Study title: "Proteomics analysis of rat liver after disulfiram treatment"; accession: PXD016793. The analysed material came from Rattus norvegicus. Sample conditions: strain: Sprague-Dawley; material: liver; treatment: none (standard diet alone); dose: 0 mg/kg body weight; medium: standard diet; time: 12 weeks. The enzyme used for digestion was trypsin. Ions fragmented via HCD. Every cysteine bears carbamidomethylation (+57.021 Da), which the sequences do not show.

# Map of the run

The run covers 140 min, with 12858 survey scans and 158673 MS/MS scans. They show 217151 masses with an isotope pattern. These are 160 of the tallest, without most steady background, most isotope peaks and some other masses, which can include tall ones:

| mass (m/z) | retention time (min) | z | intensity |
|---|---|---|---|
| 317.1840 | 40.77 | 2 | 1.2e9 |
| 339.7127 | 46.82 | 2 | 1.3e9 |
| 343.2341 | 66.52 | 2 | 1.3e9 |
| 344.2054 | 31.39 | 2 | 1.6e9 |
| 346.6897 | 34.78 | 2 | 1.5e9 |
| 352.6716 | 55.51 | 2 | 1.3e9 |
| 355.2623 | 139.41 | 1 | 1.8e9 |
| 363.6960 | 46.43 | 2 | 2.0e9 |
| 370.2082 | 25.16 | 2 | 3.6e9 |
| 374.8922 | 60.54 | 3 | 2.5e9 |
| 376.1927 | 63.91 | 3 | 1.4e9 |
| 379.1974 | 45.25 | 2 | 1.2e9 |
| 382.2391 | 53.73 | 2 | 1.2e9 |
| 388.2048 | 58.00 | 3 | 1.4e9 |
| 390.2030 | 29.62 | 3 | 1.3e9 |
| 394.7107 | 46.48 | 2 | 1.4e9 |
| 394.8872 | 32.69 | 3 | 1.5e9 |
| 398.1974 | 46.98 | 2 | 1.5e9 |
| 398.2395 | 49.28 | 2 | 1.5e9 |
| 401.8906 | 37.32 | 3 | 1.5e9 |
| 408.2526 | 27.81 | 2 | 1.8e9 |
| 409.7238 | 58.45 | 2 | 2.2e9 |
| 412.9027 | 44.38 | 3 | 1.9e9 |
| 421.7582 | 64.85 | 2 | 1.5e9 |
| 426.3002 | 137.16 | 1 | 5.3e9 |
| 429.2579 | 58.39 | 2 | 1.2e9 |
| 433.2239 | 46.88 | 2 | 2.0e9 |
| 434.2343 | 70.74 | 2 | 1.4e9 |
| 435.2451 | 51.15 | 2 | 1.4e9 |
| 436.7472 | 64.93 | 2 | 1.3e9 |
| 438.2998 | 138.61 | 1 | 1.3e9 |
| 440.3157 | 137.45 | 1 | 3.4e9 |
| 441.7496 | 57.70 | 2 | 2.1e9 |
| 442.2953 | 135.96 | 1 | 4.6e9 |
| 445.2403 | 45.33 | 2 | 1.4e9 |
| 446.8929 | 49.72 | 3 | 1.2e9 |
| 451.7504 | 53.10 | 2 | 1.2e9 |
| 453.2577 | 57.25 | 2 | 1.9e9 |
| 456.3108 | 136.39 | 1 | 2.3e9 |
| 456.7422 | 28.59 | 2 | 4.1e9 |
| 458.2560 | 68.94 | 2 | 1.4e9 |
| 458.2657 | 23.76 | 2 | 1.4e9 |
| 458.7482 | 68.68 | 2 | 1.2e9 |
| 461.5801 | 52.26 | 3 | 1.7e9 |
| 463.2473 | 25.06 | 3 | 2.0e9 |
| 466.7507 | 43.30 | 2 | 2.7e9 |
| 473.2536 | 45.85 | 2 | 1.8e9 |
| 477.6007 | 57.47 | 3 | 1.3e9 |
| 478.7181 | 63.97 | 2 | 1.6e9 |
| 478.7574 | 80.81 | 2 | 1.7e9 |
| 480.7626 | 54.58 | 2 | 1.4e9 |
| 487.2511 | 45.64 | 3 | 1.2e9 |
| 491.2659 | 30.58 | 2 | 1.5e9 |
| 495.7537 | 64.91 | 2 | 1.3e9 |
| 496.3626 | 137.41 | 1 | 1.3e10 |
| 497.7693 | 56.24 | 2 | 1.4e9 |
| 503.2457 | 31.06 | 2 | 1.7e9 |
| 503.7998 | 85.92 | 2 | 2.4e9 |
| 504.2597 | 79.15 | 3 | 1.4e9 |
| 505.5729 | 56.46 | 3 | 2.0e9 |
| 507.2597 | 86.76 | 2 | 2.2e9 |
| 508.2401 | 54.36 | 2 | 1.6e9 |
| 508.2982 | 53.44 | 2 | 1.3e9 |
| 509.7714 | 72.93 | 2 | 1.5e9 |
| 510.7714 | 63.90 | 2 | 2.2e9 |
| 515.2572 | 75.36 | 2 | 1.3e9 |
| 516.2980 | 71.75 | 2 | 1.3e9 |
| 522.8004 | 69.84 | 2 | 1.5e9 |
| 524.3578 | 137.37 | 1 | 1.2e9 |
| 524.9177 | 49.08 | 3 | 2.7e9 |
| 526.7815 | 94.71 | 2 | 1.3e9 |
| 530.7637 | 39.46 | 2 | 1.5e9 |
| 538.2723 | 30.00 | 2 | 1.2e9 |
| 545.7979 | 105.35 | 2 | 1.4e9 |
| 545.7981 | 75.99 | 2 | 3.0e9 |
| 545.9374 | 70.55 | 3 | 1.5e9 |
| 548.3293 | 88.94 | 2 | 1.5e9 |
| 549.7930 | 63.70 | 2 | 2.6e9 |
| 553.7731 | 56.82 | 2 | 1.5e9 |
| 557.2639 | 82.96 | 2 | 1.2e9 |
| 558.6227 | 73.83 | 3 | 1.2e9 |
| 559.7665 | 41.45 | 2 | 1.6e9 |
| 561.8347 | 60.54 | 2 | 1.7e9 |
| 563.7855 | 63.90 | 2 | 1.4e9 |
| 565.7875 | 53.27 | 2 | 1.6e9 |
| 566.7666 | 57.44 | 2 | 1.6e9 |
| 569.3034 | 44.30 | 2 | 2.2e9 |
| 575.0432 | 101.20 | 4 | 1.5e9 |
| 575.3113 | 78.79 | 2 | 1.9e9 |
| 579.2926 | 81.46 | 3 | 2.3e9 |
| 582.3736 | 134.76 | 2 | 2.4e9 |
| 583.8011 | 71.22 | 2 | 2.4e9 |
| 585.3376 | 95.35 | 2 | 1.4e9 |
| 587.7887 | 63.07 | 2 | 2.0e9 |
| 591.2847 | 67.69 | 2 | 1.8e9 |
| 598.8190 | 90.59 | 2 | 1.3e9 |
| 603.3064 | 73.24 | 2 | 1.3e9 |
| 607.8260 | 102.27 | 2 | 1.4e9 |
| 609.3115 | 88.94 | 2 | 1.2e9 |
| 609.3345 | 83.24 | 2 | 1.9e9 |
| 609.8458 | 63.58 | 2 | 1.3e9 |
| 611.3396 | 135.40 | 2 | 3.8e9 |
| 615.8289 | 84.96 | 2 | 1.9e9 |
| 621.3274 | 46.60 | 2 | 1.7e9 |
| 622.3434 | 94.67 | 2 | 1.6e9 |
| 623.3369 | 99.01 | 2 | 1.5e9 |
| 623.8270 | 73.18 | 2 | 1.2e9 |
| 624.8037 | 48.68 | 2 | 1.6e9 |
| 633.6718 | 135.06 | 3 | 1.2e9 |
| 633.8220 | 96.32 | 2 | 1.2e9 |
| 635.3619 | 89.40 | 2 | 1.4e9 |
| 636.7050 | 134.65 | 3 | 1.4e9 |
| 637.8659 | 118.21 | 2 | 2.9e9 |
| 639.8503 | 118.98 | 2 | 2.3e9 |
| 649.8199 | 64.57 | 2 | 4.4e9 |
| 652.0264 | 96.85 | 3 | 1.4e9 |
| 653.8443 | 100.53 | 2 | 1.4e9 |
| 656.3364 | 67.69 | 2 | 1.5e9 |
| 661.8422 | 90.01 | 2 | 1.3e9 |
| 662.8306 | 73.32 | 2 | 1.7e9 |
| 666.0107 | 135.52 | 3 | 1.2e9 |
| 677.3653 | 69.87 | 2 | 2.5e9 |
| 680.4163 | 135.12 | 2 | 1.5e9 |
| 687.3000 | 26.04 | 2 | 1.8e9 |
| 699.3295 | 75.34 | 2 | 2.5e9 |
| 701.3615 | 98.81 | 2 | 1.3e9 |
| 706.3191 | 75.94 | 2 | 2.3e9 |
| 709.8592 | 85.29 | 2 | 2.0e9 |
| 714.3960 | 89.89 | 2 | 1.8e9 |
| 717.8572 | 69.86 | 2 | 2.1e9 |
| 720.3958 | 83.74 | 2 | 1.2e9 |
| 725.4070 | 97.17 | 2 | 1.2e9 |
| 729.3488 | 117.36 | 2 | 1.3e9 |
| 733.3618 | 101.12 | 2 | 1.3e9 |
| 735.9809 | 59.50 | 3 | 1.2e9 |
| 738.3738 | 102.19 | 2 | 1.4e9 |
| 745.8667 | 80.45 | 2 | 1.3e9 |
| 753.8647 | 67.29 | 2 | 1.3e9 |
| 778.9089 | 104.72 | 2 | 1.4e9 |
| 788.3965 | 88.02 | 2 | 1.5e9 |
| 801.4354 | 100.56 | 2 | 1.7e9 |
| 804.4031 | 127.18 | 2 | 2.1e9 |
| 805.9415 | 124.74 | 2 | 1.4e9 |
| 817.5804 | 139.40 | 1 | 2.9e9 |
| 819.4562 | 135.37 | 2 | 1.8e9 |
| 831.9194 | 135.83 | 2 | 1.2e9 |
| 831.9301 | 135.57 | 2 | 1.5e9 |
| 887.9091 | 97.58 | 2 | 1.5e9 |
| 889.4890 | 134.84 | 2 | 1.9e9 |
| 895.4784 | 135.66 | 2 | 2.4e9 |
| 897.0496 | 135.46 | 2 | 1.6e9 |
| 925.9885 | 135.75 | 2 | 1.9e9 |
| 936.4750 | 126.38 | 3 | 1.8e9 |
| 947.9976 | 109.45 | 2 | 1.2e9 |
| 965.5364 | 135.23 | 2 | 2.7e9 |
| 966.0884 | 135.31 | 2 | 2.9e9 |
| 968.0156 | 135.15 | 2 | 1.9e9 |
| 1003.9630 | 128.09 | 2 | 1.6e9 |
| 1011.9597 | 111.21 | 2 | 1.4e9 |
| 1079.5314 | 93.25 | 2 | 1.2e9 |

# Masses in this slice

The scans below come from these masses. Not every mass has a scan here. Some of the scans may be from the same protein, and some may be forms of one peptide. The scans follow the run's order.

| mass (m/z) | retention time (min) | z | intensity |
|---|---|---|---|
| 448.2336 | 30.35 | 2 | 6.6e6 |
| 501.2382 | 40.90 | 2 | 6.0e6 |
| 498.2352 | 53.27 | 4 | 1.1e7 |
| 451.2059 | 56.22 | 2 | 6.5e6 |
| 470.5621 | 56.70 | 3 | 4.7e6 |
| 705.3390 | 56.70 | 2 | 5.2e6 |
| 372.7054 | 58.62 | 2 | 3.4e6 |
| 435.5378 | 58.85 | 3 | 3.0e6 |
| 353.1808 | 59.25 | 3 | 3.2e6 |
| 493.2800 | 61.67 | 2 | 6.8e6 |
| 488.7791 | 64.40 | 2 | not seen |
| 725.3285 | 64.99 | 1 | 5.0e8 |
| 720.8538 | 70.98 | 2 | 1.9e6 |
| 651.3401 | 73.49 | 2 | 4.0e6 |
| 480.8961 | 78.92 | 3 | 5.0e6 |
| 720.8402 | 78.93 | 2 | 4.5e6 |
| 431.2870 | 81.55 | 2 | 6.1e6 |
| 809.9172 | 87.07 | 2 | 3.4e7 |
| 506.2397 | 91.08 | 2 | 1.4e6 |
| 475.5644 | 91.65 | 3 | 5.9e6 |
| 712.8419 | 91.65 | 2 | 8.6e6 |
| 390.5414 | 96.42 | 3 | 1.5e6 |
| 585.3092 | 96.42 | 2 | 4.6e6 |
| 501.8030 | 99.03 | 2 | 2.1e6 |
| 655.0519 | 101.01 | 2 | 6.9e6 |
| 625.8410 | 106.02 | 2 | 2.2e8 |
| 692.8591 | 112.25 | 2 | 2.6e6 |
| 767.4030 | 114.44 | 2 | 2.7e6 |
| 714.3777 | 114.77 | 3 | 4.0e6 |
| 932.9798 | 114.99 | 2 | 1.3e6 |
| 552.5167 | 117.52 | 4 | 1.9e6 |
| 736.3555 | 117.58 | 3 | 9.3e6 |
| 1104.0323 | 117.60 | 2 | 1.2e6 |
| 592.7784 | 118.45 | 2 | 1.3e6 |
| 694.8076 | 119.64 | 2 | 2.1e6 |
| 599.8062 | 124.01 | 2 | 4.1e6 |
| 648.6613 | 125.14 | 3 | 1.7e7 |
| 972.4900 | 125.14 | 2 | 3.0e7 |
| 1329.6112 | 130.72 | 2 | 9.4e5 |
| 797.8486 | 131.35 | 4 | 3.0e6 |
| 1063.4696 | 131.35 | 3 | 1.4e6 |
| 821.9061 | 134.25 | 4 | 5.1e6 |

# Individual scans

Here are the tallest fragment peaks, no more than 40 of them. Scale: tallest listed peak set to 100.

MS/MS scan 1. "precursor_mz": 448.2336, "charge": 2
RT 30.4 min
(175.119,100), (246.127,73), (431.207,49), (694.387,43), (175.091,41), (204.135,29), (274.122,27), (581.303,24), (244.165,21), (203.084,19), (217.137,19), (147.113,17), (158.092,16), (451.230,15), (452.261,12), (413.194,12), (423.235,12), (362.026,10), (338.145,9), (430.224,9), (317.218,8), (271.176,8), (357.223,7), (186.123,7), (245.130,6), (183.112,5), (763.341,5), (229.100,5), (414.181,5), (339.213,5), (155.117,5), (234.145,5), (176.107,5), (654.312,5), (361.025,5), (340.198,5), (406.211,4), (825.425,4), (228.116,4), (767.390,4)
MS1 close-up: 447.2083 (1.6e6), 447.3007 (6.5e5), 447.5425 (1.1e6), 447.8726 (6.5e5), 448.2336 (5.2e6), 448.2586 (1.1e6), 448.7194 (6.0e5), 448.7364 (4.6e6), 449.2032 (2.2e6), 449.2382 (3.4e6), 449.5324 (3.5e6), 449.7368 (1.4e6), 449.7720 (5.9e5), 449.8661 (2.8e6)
Ions assigned: -
Likeliest peptide: no peptide assigned

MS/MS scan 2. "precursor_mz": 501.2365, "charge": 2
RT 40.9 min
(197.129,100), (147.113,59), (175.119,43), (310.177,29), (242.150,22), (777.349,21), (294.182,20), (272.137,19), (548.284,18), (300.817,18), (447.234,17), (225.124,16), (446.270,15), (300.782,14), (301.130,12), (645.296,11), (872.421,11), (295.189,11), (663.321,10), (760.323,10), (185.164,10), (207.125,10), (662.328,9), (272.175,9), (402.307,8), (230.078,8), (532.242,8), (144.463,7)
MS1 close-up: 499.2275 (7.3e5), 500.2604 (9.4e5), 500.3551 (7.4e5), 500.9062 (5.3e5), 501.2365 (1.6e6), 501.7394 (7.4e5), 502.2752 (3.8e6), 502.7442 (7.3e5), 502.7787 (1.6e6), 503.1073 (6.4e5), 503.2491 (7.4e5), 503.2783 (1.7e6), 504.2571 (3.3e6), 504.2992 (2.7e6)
Ions assigned: 147.113 [y1], 310.177 [y2], 447.234 [y3], 548.284 [y4], 662.328 [y5], 777.349 [y6], 225.124 [b2], 645.296 [y5-NH3], 760.323 [y6-NH3], 872.421 [y7-H2O], 197.129 [a2], 230.078 [internal-DN], 301.130 [internal-HY]
Likeliest peptide: [-17.0265]-QIDNTHYK
ID confidence: 99%

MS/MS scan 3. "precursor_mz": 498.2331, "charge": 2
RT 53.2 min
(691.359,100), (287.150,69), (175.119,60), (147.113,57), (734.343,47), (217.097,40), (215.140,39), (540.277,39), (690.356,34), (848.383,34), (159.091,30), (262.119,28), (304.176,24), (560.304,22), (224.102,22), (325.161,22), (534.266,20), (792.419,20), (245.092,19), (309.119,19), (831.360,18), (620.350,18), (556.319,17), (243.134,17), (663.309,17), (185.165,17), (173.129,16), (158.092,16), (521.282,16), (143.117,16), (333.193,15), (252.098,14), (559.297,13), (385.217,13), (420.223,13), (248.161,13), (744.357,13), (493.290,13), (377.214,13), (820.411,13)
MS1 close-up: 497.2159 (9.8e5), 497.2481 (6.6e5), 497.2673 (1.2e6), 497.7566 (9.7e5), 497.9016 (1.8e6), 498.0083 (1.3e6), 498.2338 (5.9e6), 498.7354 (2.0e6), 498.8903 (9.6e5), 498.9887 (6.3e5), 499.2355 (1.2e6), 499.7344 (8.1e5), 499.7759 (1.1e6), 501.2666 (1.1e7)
Ions assigned: 147.113 [y1], 333.193 [y2], 420.223 [y3], 534.266 [y4], 663.309 [y5], 734.343 [y6], 848.383 [y7], 262.119 [b2], 831.360 [y7-NH3], 245.092 [b2-NH3], 159.091 [Imm-W]
Likeliest peptide: FNAENSWK
ID confidence: 99%

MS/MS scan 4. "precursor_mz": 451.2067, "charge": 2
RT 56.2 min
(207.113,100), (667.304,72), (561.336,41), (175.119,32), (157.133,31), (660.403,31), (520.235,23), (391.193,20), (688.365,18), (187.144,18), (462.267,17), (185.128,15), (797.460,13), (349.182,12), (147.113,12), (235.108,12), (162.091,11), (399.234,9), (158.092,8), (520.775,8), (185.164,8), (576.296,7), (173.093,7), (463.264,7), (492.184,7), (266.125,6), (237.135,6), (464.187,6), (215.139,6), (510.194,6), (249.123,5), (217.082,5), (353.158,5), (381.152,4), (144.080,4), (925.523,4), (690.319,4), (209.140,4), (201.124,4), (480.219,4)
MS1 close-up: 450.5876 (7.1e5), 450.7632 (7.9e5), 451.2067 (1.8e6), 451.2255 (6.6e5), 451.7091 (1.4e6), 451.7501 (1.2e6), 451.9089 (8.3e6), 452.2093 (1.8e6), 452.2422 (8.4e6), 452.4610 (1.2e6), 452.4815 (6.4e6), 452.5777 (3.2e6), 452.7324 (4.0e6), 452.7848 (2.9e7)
Ions assigned: 175.119 [y1], 391.193 [y3], 520.235 [y4], 667.304 [y5], 235.108 [b2], 158.092 [y1-NH3], 207.113 [a2], 217.082 [internal-ES]
Likeliest peptide: SFFESER
ID confidence: 95%
Likely interfering peptide: LAEDGAHVVISSR, 3+, precursor 451.91. Ions: 185.128 [b2], 349.182 [y3], 462.267 [y4], 561.336 [y5], 660.403 [y6], 797.460 [y7], 925.523 [y9]

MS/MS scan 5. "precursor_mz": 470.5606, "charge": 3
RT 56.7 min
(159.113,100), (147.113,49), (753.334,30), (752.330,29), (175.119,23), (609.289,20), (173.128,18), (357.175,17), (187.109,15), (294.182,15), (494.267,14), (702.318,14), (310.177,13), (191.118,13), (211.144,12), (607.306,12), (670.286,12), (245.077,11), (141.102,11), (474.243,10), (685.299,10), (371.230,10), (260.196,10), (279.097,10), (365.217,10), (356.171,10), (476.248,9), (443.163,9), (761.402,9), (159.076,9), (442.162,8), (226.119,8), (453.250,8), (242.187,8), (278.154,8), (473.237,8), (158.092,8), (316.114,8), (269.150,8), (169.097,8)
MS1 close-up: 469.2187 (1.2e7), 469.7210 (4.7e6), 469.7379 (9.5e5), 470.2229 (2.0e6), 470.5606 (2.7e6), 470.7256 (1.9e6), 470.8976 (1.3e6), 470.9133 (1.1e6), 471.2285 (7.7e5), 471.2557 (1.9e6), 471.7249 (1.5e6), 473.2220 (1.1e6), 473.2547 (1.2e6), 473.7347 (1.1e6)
Ions assigned: 147.113 [y1], 294.182 [y2], 365.217 [y3], 494.267 [y4], 609.289 [y5], 242.187 [b2], 371.230 [b3], 702.318 [b6], 476.248 [y4-H2O], 685.299 [b6-NH3], 316.114 [internal-DEA]
Likeliest peptide: KLECGNVDEAFK
ID confidence: 99%

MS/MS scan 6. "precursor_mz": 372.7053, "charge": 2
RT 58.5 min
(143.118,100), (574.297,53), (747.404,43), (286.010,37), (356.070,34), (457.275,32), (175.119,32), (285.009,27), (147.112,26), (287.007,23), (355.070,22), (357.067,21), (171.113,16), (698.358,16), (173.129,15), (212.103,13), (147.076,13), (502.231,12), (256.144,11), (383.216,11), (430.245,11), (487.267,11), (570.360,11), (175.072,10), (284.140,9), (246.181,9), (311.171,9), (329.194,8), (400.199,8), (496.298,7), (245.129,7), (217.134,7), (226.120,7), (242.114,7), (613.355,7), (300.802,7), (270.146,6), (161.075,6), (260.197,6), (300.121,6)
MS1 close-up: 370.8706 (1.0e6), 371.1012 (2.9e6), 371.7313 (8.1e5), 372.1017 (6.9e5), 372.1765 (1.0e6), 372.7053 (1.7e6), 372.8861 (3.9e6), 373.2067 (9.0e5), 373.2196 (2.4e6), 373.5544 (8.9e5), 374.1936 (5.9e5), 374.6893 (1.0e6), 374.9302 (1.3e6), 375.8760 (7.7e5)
Ions assigned: 147.112 [y1], 430.245 [y3], 487.267 [y4], 574.297 [y5], 171.113 [b2], 143.118 [a2], 242.114 [internal-SGP]
Likeliest peptide: GISGPWK
ID confidence: 95%

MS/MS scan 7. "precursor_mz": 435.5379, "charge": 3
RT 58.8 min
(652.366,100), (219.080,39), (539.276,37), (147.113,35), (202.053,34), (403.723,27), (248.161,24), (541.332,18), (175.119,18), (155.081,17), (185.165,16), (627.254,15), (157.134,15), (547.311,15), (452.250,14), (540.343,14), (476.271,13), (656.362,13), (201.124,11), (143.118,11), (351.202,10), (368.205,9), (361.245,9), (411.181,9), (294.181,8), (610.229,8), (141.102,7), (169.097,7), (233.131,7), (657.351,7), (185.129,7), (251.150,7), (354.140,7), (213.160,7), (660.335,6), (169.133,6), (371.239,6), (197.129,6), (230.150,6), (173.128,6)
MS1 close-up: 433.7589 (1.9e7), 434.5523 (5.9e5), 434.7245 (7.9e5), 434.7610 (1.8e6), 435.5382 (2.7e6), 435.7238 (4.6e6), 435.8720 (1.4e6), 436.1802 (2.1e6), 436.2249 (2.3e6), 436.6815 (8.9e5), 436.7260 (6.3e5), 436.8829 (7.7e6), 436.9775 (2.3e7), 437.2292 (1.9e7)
Ions assigned: 147.113 [y1], 248.161 [y2], 361.245 [y3], 476.271 [y4], 547.311 [y5], 411.181 [b3], 627.254 [b5], 230.150 [y2-H2O], 660.335 [y6-H2O], 354.140 [internal-HTD]
Likeliest peptide: CLHTDMADITK
ID confidence: 99%

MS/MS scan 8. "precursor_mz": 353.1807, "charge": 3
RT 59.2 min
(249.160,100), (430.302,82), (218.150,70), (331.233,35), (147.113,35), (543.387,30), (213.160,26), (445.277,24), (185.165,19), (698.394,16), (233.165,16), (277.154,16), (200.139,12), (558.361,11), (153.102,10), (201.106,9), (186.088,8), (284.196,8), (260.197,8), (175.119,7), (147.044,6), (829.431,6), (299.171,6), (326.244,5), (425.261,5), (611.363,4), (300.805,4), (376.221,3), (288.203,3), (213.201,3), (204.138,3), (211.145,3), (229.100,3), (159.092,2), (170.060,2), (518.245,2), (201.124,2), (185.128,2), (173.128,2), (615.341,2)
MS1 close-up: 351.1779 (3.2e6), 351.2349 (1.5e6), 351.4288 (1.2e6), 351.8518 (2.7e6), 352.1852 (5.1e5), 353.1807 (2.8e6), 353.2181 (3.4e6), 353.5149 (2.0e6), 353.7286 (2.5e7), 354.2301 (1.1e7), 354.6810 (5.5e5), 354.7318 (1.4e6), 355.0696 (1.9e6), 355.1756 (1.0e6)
Ions assigned: 175.119 [y1], 288.203 [y2], 425.261 [y3], 611.363 [y5], 698.394 [y6], 829.431 [y7], 229.100 [b2], 201.106 [a2]
Likeliest peptide: MPMSSVHLR
ID confidence: 90%

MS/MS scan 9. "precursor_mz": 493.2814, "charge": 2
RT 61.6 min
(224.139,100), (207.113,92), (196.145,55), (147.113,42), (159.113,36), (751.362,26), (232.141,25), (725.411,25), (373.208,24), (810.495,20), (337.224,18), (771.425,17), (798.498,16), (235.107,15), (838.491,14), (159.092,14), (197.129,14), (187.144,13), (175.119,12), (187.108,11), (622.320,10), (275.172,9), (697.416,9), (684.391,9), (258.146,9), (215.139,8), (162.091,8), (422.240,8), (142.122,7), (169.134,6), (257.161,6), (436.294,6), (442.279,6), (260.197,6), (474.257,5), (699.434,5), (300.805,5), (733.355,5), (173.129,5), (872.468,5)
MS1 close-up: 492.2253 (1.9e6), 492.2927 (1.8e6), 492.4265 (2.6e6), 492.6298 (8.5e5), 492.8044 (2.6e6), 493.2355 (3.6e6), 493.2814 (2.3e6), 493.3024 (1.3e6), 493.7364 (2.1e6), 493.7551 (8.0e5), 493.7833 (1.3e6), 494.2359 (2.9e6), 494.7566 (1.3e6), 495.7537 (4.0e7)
Ions assigned: 147.113 [y1], 373.208 [y3], 474.257 [y4], 684.391 [y6], 771.425 [y7], 872.468 [y8], 215.139 [b2], 258.146 [y2-H2O], 197.129 [b2-H2O], 187.144 [a2]
Likeliest peptide: LTSPLTPEK
ID confidence: 99%

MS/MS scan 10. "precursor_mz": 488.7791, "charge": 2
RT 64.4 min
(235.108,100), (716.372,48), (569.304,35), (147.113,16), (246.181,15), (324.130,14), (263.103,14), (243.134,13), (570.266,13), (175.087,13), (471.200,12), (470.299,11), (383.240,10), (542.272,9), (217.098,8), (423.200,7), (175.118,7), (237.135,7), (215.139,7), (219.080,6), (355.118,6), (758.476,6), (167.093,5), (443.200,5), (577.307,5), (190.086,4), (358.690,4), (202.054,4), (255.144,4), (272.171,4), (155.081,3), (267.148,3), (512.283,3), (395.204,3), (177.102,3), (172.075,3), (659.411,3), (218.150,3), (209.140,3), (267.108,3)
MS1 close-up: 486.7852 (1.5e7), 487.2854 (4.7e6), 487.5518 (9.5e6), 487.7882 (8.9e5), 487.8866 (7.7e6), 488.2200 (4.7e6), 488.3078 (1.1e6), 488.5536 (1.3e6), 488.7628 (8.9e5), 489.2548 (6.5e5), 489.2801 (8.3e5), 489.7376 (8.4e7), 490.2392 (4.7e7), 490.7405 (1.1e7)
Ions assigned: 147.113 [y1], 218.150 [y2], 659.411 [y6], 758.476 [y7], 219.080 [b2], 155.081 [b2-CH4SO]
Likeliest peptide: AM[+15.9949]VQSLLAK
ID confidence: 90%
Likely interfering peptide: DFFGEHVK, 2+, precursor 489.74. Ions: 246.181 [y2], 263.103 [b2], 383.240 [y3], 512.283 [y4], 569.304 [y5], 716.372 [y6]

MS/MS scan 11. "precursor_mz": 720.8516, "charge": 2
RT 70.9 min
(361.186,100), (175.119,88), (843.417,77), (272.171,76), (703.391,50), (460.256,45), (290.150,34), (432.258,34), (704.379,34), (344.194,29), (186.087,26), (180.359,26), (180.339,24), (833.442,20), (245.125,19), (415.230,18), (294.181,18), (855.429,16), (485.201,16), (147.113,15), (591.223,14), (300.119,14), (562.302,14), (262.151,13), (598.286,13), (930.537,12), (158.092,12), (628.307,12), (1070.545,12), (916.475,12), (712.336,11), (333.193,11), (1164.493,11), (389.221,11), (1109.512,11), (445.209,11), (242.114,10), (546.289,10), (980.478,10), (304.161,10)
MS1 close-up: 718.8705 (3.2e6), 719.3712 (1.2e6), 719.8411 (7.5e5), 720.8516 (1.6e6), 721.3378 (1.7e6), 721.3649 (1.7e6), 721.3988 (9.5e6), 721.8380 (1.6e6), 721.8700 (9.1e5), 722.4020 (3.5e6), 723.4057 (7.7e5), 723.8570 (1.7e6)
Ions assigned: 175.119 [y1], 843.417 [y7], 1070.545 [y9], 300.119 [b3], 485.201 [b5], 598.286 [b6], 158.092 [y1-NH3], 562.302 [y10-H2O++], 712.336 [precursor-NH3++]
Likeliest peptide: SPDANIPEDEVVR
ID confidence: 90%

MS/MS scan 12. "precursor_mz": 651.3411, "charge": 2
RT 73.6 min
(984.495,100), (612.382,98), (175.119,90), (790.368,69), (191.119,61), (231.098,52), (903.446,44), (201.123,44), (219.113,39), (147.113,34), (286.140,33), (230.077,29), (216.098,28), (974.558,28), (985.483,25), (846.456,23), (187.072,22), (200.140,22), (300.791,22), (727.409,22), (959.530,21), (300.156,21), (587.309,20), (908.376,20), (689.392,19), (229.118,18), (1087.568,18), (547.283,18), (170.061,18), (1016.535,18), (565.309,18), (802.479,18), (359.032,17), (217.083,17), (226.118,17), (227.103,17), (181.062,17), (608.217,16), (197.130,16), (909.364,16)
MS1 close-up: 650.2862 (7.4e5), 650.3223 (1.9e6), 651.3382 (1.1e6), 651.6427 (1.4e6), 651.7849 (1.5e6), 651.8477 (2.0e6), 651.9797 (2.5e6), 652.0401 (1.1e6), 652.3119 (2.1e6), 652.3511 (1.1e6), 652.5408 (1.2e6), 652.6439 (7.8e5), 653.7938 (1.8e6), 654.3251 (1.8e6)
Ions assigned: 175.119 [y1], 547.283 [y5], 790.368 [y7], 903.446 [y8], 1016.535 [y9], 286.140 [b3], 300.156 [internal-GEL]
Likeliest peptide: VGELLDQDAVSR
ID confidence: 90%

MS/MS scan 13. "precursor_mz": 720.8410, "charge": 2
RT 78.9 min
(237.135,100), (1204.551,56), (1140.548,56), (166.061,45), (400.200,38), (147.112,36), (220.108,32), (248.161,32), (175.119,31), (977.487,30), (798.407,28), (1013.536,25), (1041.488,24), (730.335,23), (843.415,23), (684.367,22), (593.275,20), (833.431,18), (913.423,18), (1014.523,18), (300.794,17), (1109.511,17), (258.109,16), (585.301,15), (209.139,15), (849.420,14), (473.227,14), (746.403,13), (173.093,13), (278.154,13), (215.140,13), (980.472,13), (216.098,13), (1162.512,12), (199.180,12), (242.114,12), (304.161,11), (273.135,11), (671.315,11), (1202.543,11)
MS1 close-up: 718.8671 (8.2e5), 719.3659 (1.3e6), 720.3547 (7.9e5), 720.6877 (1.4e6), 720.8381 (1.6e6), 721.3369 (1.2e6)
Ions assigned: 175.119 [y1], 304.161 [y2], 913.423 [y6], 1041.488 [y7], 1204.551 [y8], 671.315 [y9++], 237.135 [b2], 400.200 [b3], 977.487 [y7-CH4SO], 1140.548 [y8-CH4SO], 209.139 [a2]
Likeliest peptide: VHYQWYLM[+15.9949]ER
ID confidence: 99%
Likely interfering peptide: ERVEAVNM[+15.9949]AEGIIHDTETK, 3+, precursor 720.02. Ions: 147.112 [y1], 248.161 [y2], 585.301 [b5], 684.367 [b6], 730.335 [y6], 798.407 [b7], 1202.543 [b11]

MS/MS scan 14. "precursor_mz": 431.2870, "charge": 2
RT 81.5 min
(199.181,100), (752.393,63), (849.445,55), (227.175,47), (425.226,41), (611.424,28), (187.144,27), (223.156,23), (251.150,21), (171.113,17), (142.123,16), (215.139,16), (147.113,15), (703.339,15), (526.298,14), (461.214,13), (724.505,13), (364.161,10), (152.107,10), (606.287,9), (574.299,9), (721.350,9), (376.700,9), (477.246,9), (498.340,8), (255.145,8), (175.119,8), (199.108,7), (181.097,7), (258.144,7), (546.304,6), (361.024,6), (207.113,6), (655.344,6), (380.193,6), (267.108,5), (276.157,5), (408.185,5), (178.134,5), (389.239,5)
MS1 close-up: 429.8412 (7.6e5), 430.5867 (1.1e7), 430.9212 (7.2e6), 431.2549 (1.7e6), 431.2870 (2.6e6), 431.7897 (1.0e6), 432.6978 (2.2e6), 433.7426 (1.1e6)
Ions assigned: 175.119 [y1], 498.340 [y4], 611.424 [y5], 724.505 [y6], 251.150 [b2], 255.145 [y2-NH3], 223.156 [a2]
Likeliest peptide: HLLLLPR
ID confidence: 50%
Lower-ranked matches: HIIIIPR, 50%
These differ only by I and L, which have the same mass.

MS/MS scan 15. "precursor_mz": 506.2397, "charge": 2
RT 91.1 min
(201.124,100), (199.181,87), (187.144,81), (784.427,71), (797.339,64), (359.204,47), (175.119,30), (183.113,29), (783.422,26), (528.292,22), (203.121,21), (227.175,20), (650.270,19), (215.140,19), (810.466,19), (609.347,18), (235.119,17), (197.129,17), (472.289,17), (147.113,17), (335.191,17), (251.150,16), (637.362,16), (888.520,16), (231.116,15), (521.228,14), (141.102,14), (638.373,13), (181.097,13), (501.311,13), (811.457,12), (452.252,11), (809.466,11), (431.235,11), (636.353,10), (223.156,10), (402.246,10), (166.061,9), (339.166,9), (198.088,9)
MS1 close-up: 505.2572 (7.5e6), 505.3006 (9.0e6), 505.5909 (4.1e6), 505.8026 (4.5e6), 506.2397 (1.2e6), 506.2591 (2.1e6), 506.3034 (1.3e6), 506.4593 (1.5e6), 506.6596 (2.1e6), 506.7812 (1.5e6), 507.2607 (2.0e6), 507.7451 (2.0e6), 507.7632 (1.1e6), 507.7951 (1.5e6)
Ions assigned: 175.119 [y1], 521.228 [y3], 650.270 [y4], 797.339 [y5], 215.140 [b2], 197.129 [b2-H2O], 187.144 [a2]
Likeliest peptide: TLFECWR
ID confidence: 95%

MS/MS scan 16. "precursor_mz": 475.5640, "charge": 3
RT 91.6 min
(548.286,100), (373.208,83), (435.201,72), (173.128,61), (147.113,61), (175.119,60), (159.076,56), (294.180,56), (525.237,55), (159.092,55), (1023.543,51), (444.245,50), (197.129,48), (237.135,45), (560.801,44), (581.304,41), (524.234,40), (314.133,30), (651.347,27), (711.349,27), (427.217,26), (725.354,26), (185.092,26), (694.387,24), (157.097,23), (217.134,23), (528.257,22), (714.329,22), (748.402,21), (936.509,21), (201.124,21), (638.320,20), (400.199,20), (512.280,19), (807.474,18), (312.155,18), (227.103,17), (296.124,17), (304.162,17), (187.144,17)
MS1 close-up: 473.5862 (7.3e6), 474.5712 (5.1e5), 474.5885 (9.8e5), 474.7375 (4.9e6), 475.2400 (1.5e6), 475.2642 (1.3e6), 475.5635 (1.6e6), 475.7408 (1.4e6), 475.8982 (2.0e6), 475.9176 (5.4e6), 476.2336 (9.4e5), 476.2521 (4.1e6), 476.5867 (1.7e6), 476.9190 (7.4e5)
Compared with scan 13, this peptide measures about 16.00 Da lighter. Recurring here: scan 13's b2, b3, y1 and y2.
Ions assigned: 175.119 [y1], 304.162 [y2], 435.201 [y3], 548.286 [y4], 711.349 [y5], 237.135 [b2], 400.199 [b3], 528.257 [b4], 714.329 [b5], 159.092 [Imm-W]
Likeliest peptide: VHYQWYLMER
ID confidence: 99%

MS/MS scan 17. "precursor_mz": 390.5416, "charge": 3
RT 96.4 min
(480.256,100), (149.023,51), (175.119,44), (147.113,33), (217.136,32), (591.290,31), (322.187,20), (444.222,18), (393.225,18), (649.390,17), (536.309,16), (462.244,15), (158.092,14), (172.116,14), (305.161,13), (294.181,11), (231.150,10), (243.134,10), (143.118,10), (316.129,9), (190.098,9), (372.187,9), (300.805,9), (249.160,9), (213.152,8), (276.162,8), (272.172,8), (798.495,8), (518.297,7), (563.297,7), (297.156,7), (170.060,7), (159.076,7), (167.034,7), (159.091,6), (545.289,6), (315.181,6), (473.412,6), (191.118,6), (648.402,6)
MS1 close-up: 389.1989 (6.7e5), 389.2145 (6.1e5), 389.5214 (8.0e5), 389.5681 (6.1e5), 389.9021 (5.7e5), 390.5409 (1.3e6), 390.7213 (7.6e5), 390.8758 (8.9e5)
Ions assigned: 175.119 [y1], 322.187 [y2], 393.225 [y3], 480.256 [y4], 315.181 [b2], 158.092 [b2++], 444.222 [b3], 591.290 [b4], 305.161 [y2-NH3], 462.244 [y4-H2O], 563.297 [a4], 159.076 [internal-SA], 316.129 [internal-WE], 159.091 [Imm-W]
Likeliest peptide: KWEFVSAFR
ID confidence: 99%

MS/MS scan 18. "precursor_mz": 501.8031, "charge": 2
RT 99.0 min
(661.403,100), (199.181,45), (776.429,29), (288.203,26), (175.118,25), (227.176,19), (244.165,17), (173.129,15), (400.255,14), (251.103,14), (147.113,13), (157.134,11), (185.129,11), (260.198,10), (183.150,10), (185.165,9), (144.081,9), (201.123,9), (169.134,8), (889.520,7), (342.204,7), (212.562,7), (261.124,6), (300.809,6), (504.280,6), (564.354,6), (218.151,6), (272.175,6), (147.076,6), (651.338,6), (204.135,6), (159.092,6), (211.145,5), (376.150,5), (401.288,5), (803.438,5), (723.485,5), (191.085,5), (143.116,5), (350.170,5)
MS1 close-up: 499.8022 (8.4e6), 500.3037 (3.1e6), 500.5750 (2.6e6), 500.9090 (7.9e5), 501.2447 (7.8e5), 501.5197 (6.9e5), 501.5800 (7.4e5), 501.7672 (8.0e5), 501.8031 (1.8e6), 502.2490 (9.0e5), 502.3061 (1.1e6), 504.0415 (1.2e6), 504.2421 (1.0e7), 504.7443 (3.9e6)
Ions assigned: 175.118 [y1], 288.203 [y2], 401.288 [y3], 564.354 [y4], 661.403 [y5], 776.429 [y6], 889.520 [y7], 227.176 [b2], 342.204 [b3], 199.181 [a2], 261.124 [internal-PY], 376.150 [internal-DPY]
Likeliest peptide: ILDPYIIR
ID confidence: 99%

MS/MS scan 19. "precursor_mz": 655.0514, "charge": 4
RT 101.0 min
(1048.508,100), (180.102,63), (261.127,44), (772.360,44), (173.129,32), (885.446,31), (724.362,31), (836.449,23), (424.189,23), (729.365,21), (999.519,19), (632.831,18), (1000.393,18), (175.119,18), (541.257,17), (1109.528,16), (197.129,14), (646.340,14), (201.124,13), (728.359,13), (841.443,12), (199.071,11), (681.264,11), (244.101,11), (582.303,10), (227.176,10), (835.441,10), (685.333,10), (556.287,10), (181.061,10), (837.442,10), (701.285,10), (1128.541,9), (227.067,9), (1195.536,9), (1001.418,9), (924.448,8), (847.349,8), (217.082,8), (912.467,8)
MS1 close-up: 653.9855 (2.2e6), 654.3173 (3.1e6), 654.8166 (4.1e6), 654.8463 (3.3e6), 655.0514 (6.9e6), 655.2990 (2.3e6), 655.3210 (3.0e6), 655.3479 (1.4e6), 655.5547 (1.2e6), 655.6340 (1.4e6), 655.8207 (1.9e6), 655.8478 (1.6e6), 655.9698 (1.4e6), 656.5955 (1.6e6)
Ions assigned: 728.359 [y6], 841.443 [y7], 912.467 [y8], 999.519 [y9], 1128.541 [y10], 1109.528 [y19++], 227.067 [b2-H2O], 681.264 [b6-H2O], 217.082 [a2], 729.365 [y6 isotope]
Likeliest peptide: EDPGHYPSLTNNYESALEDLHSK isolated at M+1
ID confidence: 85%
Lower-ranked matches: another sequence or form, 15%

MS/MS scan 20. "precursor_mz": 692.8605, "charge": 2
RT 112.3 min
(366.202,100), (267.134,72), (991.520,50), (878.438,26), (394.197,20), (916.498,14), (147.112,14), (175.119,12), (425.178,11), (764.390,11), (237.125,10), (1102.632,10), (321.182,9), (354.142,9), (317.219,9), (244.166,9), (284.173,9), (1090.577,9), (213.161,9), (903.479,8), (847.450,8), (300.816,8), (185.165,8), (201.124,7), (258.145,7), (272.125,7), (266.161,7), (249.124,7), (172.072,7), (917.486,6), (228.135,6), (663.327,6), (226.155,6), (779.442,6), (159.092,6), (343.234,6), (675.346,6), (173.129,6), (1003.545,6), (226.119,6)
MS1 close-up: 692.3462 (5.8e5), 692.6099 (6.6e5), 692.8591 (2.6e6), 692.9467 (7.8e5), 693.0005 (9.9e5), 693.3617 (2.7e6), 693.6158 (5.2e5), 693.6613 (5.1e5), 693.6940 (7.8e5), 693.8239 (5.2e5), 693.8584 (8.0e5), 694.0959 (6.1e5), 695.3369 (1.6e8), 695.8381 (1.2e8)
Ions assigned: 175.119 [y1], 663.327 [y6], 847.450 [y8], 354.142 [b3], 425.178 [b4], 917.486 [b9-H2O]
Likeliest peptide: [-17.0265]-QQNALAIVNSGMR
ID confidence: 90%

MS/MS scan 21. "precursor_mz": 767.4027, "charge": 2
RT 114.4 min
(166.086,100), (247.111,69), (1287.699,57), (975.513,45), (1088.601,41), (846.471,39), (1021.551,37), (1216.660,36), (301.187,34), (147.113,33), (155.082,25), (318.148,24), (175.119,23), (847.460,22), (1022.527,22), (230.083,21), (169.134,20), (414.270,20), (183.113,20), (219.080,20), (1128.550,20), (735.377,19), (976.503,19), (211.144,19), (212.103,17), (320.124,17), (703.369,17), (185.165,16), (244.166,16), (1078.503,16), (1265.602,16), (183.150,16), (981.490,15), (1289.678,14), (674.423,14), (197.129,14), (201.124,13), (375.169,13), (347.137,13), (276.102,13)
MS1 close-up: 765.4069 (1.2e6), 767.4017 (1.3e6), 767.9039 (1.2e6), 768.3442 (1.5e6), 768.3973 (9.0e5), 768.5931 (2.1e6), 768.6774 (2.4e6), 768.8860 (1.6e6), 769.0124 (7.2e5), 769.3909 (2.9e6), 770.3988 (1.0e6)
Ions assigned: 147.113 [y1], 244.166 [y2], 301.187 [y3], 414.270 [y4], 674.423 [y6], 846.471 [y8], 975.513 [y9], 1088.601 [y10], 1216.660 [y12], 1287.699 [y13], 247.111 [b2], 318.148 [b3], 375.169 [b4], 183.113 [b2-CH4SO], 155.082 [internal-GP], 219.080 [internal-M[+15.9949]A], 276.102 [internal-M[+15.9949]AG], 347.137 [internal-M[+15.9949]AGA]
Likeliest peptide: VM[+15.9949]AGALEGDIFIGPK
ID confidence: 50%
Lower-ranked matches: VM[+15.9949]AGALEGDLFIGPK, 50%
These differ only by I and L, which have the same mass.

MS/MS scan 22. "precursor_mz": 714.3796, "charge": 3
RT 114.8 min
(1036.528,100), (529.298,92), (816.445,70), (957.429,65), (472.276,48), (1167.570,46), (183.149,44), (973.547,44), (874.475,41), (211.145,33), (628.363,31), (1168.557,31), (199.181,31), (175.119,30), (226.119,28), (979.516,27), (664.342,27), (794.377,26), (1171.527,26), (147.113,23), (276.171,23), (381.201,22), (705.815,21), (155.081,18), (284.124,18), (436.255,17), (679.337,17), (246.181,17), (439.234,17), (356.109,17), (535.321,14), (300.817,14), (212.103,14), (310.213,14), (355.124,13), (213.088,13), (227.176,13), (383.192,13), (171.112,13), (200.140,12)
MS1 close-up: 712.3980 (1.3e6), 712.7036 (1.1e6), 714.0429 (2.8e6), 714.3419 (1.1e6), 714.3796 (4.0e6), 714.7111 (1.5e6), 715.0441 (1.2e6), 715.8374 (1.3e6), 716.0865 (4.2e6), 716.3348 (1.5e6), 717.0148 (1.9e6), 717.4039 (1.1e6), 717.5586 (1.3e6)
Ions assigned: 147.113 [y1], 246.181 [y2], 472.276 [y4], 529.298 [y5], 628.363 [y6], 816.445 [y8], 979.516 [y9], 1036.528 [y10], 1167.570 [y11], 276.171 [b2], 439.234 [b3], 664.342 [b6], 381.201 [b7++], 874.475 [b8], 973.547 [b9], 155.081 [internal-PG], 183.149 [internal-PI-CO], 211.145 [internal-PI], 226.119 [internal-PGA], 284.124 [internal-GPE], 310.213 [internal-PIV], 383.192 [internal-VGPE], 436.255 [internal-PGAPI], 535.321 [internal-PGAPIV]
Likeliest peptide: FKYPGAPIVMGYTSVGPEVK isolated at M+1
ID confidence: 99%

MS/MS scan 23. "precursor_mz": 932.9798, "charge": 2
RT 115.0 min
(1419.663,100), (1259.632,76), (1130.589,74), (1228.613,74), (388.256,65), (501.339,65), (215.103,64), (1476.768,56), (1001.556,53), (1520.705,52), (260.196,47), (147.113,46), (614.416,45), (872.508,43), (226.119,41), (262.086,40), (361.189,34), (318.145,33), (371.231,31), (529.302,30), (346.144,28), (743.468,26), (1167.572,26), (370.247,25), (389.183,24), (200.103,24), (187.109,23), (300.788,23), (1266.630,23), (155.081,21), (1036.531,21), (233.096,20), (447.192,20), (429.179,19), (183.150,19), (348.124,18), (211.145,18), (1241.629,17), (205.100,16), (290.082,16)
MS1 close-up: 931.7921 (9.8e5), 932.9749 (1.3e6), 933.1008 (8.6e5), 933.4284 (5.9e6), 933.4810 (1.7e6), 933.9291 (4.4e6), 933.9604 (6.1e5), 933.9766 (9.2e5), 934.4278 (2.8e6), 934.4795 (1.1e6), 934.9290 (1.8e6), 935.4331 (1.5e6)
Ions assigned: 147.113 [y1], 529.302 [y5], 1036.531 [y10], 1167.572 [y11], 1266.630 [y12], 1476.768 [y14], 318.145 [b3], 389.183 [b4], 361.189 [a4]
Likeliest peptide: YPGAPIVMGYTSVGPEVK
ID confidence: 90%
Likely interfering peptide: VDMTCEEEEELLQLK, 2+, precursor 933.42. Ions: 215.103 [b2], 260.196 [y2], 346.144 [b3], 388.256 [y3], 447.192 [b4], 501.339 [y4], 743.468 [y6], 872.508 [y7], 1001.556 [y8], 1130.589 [y9], 1259.632 [y10], 1419.663 [y11]

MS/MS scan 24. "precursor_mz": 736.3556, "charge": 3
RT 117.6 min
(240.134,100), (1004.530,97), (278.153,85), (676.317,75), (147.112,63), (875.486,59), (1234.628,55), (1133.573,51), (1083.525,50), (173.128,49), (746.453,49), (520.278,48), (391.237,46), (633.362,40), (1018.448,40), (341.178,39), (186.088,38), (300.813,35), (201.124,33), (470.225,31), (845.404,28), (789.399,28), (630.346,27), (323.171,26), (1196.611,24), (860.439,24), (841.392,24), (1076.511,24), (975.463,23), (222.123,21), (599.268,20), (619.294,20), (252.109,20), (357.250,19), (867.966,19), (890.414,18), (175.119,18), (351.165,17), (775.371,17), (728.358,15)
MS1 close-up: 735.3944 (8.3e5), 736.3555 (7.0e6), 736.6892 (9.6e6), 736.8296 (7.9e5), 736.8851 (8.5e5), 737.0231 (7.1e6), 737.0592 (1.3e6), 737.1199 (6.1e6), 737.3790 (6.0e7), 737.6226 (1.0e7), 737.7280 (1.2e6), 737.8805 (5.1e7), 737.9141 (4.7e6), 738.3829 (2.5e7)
Ions assigned: 175.119 [y1], 619.294 [y5], 676.317 [y6], 789.399 [y7], 860.439 [y8], 975.463 [y9], 1076.511 [y10], 252.109 [b2], 775.371 [b7], 1018.448 [b9]
Likeliest peptide: NHPEPSLDQLTDALGGNLCR
ID confidence: 99%

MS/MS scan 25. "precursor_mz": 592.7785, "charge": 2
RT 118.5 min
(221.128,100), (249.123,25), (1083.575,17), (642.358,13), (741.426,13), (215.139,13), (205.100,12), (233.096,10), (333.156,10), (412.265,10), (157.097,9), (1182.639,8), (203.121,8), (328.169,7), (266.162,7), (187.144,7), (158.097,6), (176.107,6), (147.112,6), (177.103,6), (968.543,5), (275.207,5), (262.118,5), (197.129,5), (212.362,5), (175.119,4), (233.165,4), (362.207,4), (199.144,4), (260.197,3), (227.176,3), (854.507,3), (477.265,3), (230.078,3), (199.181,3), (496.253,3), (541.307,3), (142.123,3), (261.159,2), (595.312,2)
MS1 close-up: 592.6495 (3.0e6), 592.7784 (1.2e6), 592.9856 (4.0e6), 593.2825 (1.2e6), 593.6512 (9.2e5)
Ions assigned: -
Likeliest peptide: unassigned

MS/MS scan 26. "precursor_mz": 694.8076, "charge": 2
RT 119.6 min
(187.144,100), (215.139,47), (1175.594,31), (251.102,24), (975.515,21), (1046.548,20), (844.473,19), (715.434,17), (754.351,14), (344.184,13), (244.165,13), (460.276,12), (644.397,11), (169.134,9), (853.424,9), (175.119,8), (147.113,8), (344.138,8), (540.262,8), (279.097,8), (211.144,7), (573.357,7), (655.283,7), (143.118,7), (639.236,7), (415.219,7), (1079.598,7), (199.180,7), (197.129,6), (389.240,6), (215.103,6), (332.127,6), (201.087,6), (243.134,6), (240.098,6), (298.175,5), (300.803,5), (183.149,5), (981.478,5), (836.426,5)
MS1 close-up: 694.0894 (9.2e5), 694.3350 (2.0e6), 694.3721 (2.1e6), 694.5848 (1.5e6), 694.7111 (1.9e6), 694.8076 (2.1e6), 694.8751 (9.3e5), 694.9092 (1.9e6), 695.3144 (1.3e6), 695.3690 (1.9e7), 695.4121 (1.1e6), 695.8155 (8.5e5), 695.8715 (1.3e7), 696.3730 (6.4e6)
Ions assigned: 175.119 [y1], 540.262 [y4], 655.283 [y5], 754.351 [y6], 853.424 [y7], 981.478 [y8], 279.097 [b2], 251.102 [a2]
Likeliest peptide: DYEQVVDMFSR
ID confidence: 90%
Likely interfering peptide: TLEAMEAALALEK, 2+, precursor 695.37. Ions: 147.113 [y1], 215.139 [b2], 389.240 [y3], 415.219 [b4], 460.276 [y4], 573.357 [y5], 644.397 [y6], 715.434 [y7], 844.473 [y8], 975.515 [y9], 1046.548 [y10], 1175.594 [y11]

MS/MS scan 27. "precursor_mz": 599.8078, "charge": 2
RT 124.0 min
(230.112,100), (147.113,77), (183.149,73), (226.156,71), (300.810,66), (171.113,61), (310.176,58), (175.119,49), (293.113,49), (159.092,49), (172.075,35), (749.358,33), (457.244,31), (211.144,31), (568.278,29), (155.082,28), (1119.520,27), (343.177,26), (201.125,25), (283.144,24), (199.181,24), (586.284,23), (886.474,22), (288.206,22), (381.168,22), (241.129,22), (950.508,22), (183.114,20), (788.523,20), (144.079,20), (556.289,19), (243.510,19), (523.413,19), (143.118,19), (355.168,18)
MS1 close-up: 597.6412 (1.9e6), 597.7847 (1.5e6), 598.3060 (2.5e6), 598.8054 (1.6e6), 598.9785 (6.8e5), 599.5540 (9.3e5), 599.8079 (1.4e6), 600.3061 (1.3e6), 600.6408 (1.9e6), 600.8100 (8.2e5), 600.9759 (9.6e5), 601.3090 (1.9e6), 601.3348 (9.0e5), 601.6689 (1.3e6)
Ions assigned: -
Likeliest peptide: no peptide assigned

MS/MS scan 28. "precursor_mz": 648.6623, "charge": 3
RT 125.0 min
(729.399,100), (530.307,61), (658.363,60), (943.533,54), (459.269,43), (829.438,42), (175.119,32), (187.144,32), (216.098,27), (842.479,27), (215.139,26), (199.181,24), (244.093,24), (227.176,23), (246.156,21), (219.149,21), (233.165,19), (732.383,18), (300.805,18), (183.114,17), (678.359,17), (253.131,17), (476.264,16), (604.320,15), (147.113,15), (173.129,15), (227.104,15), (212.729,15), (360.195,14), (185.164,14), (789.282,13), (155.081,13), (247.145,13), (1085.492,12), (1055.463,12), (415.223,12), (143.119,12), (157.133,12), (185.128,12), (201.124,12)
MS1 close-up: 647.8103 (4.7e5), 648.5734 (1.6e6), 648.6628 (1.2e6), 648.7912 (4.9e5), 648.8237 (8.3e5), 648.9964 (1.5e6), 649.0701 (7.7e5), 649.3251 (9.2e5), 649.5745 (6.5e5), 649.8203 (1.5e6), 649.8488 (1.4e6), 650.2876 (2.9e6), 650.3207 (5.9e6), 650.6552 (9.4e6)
Ions assigned: 175.119 [y1], 246.156 [y2], 360.195 [y3], 459.269 [y4], 530.307 [y5], 658.363 [y6], 729.399 [y7], 842.479 [y8], 943.533 [y9], 244.093 [b2], 789.282 [b7], 216.098 [a2], 157.133 [internal-LA-CO], 173.129 [internal-VT-CO], 183.114 [internal-VT-H2O], 185.128 [internal-LA], 187.144 [internal-TL-CO], 201.124 [internal-VT], 215.139 [internal-TL]
Likeliest peptide: NEEDATELVTLAQAVNAR
ID confidence: 99%

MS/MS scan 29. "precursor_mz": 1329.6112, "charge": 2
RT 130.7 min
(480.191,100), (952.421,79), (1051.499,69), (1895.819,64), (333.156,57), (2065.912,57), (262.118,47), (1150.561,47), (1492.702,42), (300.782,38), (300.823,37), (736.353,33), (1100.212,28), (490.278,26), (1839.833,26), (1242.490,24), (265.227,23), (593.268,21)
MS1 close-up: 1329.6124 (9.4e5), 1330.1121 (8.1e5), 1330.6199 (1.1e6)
Ions assigned: 490.278 [y4], 736.353 [y6], 952.421 [y8], 1051.499 [y9], 1150.561 [y10], 1492.702 [y14], 1895.819 [y18], 2065.912 [y20], 262.118 [b2], 333.156 [b3], 480.191 [b4], 593.268 [b5]
Likeliest peptide: NFAM[+15.9949]IGLGCGEGGEVVVTDMDTIEK
ID confidence: 90%

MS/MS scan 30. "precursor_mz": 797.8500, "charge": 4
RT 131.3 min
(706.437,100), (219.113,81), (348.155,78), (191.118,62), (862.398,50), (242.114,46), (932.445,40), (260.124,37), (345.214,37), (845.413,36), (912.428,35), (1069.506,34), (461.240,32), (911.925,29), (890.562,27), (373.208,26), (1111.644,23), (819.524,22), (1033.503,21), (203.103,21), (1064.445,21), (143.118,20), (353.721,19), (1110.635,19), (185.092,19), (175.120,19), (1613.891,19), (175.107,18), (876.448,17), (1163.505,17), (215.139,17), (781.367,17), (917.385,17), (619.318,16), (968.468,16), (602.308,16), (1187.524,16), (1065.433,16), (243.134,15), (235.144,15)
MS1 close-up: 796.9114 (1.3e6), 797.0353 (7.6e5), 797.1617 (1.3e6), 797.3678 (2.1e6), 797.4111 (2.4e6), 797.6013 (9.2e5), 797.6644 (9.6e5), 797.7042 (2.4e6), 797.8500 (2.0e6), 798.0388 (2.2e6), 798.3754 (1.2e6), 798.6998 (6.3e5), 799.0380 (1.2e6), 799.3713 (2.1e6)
Ions assigned: 1187.524 [y10], 917.385 [b8], 1064.445 [b9], 1163.505 [b10], 1065.433 [b19++]
Likeliest peptide: GEGHPFEYFVYGAACSEVEIDCLTGDHK isolated at M+1
ID confidence: 60%
Lower-ranked matches: another sequence or form, 40%

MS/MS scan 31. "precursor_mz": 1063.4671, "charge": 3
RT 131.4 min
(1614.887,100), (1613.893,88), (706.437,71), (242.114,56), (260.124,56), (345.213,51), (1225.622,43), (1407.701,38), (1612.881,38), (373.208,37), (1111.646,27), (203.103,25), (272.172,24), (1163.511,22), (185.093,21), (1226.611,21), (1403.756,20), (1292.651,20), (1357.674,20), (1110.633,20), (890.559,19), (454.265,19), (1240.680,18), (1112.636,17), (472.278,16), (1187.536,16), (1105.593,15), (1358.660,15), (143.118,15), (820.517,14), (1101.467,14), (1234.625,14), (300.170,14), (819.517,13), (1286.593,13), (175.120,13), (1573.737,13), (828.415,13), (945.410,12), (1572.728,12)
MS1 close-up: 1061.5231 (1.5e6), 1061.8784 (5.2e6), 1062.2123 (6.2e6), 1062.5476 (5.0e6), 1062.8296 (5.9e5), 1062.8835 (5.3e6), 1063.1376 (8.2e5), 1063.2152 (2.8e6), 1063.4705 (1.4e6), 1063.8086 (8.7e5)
Ions assigned: 945.410 [y8], 1187.536 [y10], 1286.593 [y11], 1163.511 [b10]
Likeliest peptide: GEGHPFEYFVYGAACSEVEIDCLTGDHK isolated at M+1
ID confidence: 60%
Lower-ranked matches: another sequence or form, 40%

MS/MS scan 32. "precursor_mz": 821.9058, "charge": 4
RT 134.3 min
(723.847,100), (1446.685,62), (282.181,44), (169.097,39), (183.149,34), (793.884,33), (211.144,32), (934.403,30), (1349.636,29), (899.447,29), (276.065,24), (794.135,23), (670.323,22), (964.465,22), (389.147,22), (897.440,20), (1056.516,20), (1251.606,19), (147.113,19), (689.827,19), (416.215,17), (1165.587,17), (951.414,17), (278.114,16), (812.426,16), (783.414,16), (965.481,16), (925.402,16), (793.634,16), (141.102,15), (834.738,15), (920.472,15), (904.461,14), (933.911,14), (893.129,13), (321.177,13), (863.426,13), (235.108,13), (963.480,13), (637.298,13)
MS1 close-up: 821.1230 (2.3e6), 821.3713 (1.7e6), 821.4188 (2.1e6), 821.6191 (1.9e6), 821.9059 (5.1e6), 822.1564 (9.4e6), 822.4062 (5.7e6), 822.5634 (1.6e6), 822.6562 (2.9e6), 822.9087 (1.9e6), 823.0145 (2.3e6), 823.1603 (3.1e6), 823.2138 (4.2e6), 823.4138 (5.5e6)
Ions assigned: 147.113 [y1], 321.177 [y3], 899.447 [y8], 1349.636 [y12], 1446.685 [y13], 723.847 [y13++], 897.440 [y16++], 1251.606 [y22++], 834.738 [y22+++], 793.634 [y28++++], 211.144 [b2], 282.181 [b3], 670.323 [b6], 783.414 [b7], 689.827 [b12++], 863.426 [b15++], 183.149 [a2], 141.102 [internal-PA-CO], 169.097 [internal-PA], 235.108 [internal-SF], 276.065 [internal-CD], 389.147 [internal-ICD], 416.215 [internal-SNTL], 793.884 [y28++++ isotope], 794.135 [y28++++ 2nd isotope]
Likeliest peptide: IPAICDIPTEMHISFLPPSEHSNTLYSSK
ID confidence: 90%

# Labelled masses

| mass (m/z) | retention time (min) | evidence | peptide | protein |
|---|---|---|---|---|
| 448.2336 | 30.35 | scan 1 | unassigned | - |
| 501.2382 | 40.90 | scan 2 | [-17.0265]-QIDNTHYK | Aox1 |
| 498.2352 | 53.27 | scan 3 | FNAENSWK | Aox1 |
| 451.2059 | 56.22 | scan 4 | SFFESER | Aox1 |
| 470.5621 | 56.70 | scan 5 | KLECGNVDEAFK | Aox1 |
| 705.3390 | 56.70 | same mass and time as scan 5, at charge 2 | KLECGNVDEAFK | Aox1 |
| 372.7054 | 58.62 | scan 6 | GISGPWK | Aox1 |
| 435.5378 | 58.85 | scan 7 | CLHTDMADITK | Nat8 (or a close relative) |
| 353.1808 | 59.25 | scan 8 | MPMSSVHLR | Aox1 |
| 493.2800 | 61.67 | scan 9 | LTSPLTPEK | Aox1 |
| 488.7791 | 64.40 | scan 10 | AM[+15.9949]VQSLLAK | Adprs |
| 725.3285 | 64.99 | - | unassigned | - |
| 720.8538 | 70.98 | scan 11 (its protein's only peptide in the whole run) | SPDANIPEDEVVR | Rcsd1 (rests on one peptide) |
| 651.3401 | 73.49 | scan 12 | VGELLDQDAVSR | Adprs |
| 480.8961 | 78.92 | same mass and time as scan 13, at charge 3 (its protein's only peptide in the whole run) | VHYQWYLM[+15.9949]ER | NADH dehydrogenase [ubiquinone] 1 alpha subcomplex subunit 1 (A6JMH9) (rests on one peptide) |
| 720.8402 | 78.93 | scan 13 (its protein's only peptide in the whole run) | VHYQWYLM[+15.9949]ER | NADH dehydrogenase [ubiquinone] 1 alpha subcomplex subunit 1 (A6JMH9) (rests on one peptide) |
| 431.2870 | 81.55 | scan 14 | HLLLLPR (I or L uncertain) | Nat8 (or a close relative) |
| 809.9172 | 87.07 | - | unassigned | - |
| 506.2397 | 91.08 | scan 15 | TLFECWR | Aox1 |
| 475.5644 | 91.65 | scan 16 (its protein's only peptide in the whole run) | VHYQWYLMER | NADH dehydrogenase [ubiquinone] 1 alpha subcomplex subunit 1 (A6JMH9) (rests on one peptide) |
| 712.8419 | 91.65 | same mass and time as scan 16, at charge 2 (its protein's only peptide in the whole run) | VHYQWYLMER | NADH dehydrogenase [ubiquinone] 1 alpha subcomplex subunit 1 (A6JMH9) (rests on one peptide) |
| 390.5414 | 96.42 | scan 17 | KWEFVSAFR | Aox1 (or a close relative) |
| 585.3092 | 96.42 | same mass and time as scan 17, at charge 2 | KWEFVSAFR | Aox1 (or a close relative) |
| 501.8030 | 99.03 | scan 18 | ILDPYIIR | St3gal6 |
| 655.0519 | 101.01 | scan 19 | EDPGHYPSLTNNYESALEDLHSK isolated at M+1 | Aox1 |
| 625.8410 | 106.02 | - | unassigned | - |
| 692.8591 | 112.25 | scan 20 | [-17.0265]-QQNALAIVNSGMR | Aox1 |
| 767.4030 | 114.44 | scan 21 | VM[+15.9949]AGALEGDIFIGPK (I or L uncertain) | Actr1a |
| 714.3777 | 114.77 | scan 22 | FKYPGAPIVMGYTSVGPEVK isolated at M+1 | Aox1 |
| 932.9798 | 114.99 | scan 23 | YPGAPIVMGYTSVGPEVK | Aox1 |
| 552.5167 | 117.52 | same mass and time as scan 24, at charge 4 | NHPEPSLDQLTDALGGNLCR | Aox1 |
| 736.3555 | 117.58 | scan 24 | NHPEPSLDQLTDALGGNLCR | Aox1 |
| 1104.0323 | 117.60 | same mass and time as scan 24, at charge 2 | NHPEPSLDQLTDALGGNLCR | Aox1 |
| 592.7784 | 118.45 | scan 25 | unassigned | - |
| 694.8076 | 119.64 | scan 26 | DYEQVVDMFSR | Nat8 |
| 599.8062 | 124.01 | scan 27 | unassigned | - |
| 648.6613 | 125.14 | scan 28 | NEEDATELVTLAQAVNAR | Uba1 |
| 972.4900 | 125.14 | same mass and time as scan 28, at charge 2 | NEEDATELVTLAQAVNAR | Uba1 |
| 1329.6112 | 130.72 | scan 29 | NFAM[+15.9949]IGLGCGEGGEVVVTDMDTIEK | Uba1 |
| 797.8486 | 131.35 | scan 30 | GEGHPFEYFVYGAACSEVEIDCLTGDHK isolated at M+1 (uncertain) | Aox1, if the peptide is right |
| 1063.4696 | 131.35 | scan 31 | GEGHPFEYFVYGAACSEVEIDCLTGDHK isolated at M+1 (uncertain) | Aox1, if the peptide is right |
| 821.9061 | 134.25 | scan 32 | IPAICDIPTEMHISFLPPSEHSNTLYSSK | Aox1 |

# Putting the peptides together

- Scans 2, 3, 4, 5, 6, 8, 9, 15, 17, 19, 20, 22, 23, 24 and 32: 15 peptides of Aldehyde oxidase 1 (Aox1, Q9Z0U5). These scans cover residues 130-149, 256-275, 420-428, 433-445, 536-558, 710-728, 953-960, 967-973, 991-998, 1060-1068, 1233-1261 and 1290-1305 of its 1333 residues. 1 of the peptides could also come from a close relative. Scans 30 and 31 may belong here too.
- Scans 7, 14 and 26: 3 peptides of N-acetyltransferase 8 (Nat8, Q9QXT3). These scans cover residues 13-23, 35-41 and 89-99 of its 222 residues. 2 of the peptides could also come from a close relative.
- Scans 10 and 12: 2 peptides of ADP-ribosylhydrolase ARH3 (Adprs, F7FP45). These scans cover residues 90-98 and 255-266 of its 370 residues.
- Scans 28 and 29: 2 peptides of Ubiquitin-like modifier-activating enzyme 1 (Uba1, Q5U300). These scans cover residues 351-368 and 486-510 of its 1058 residues.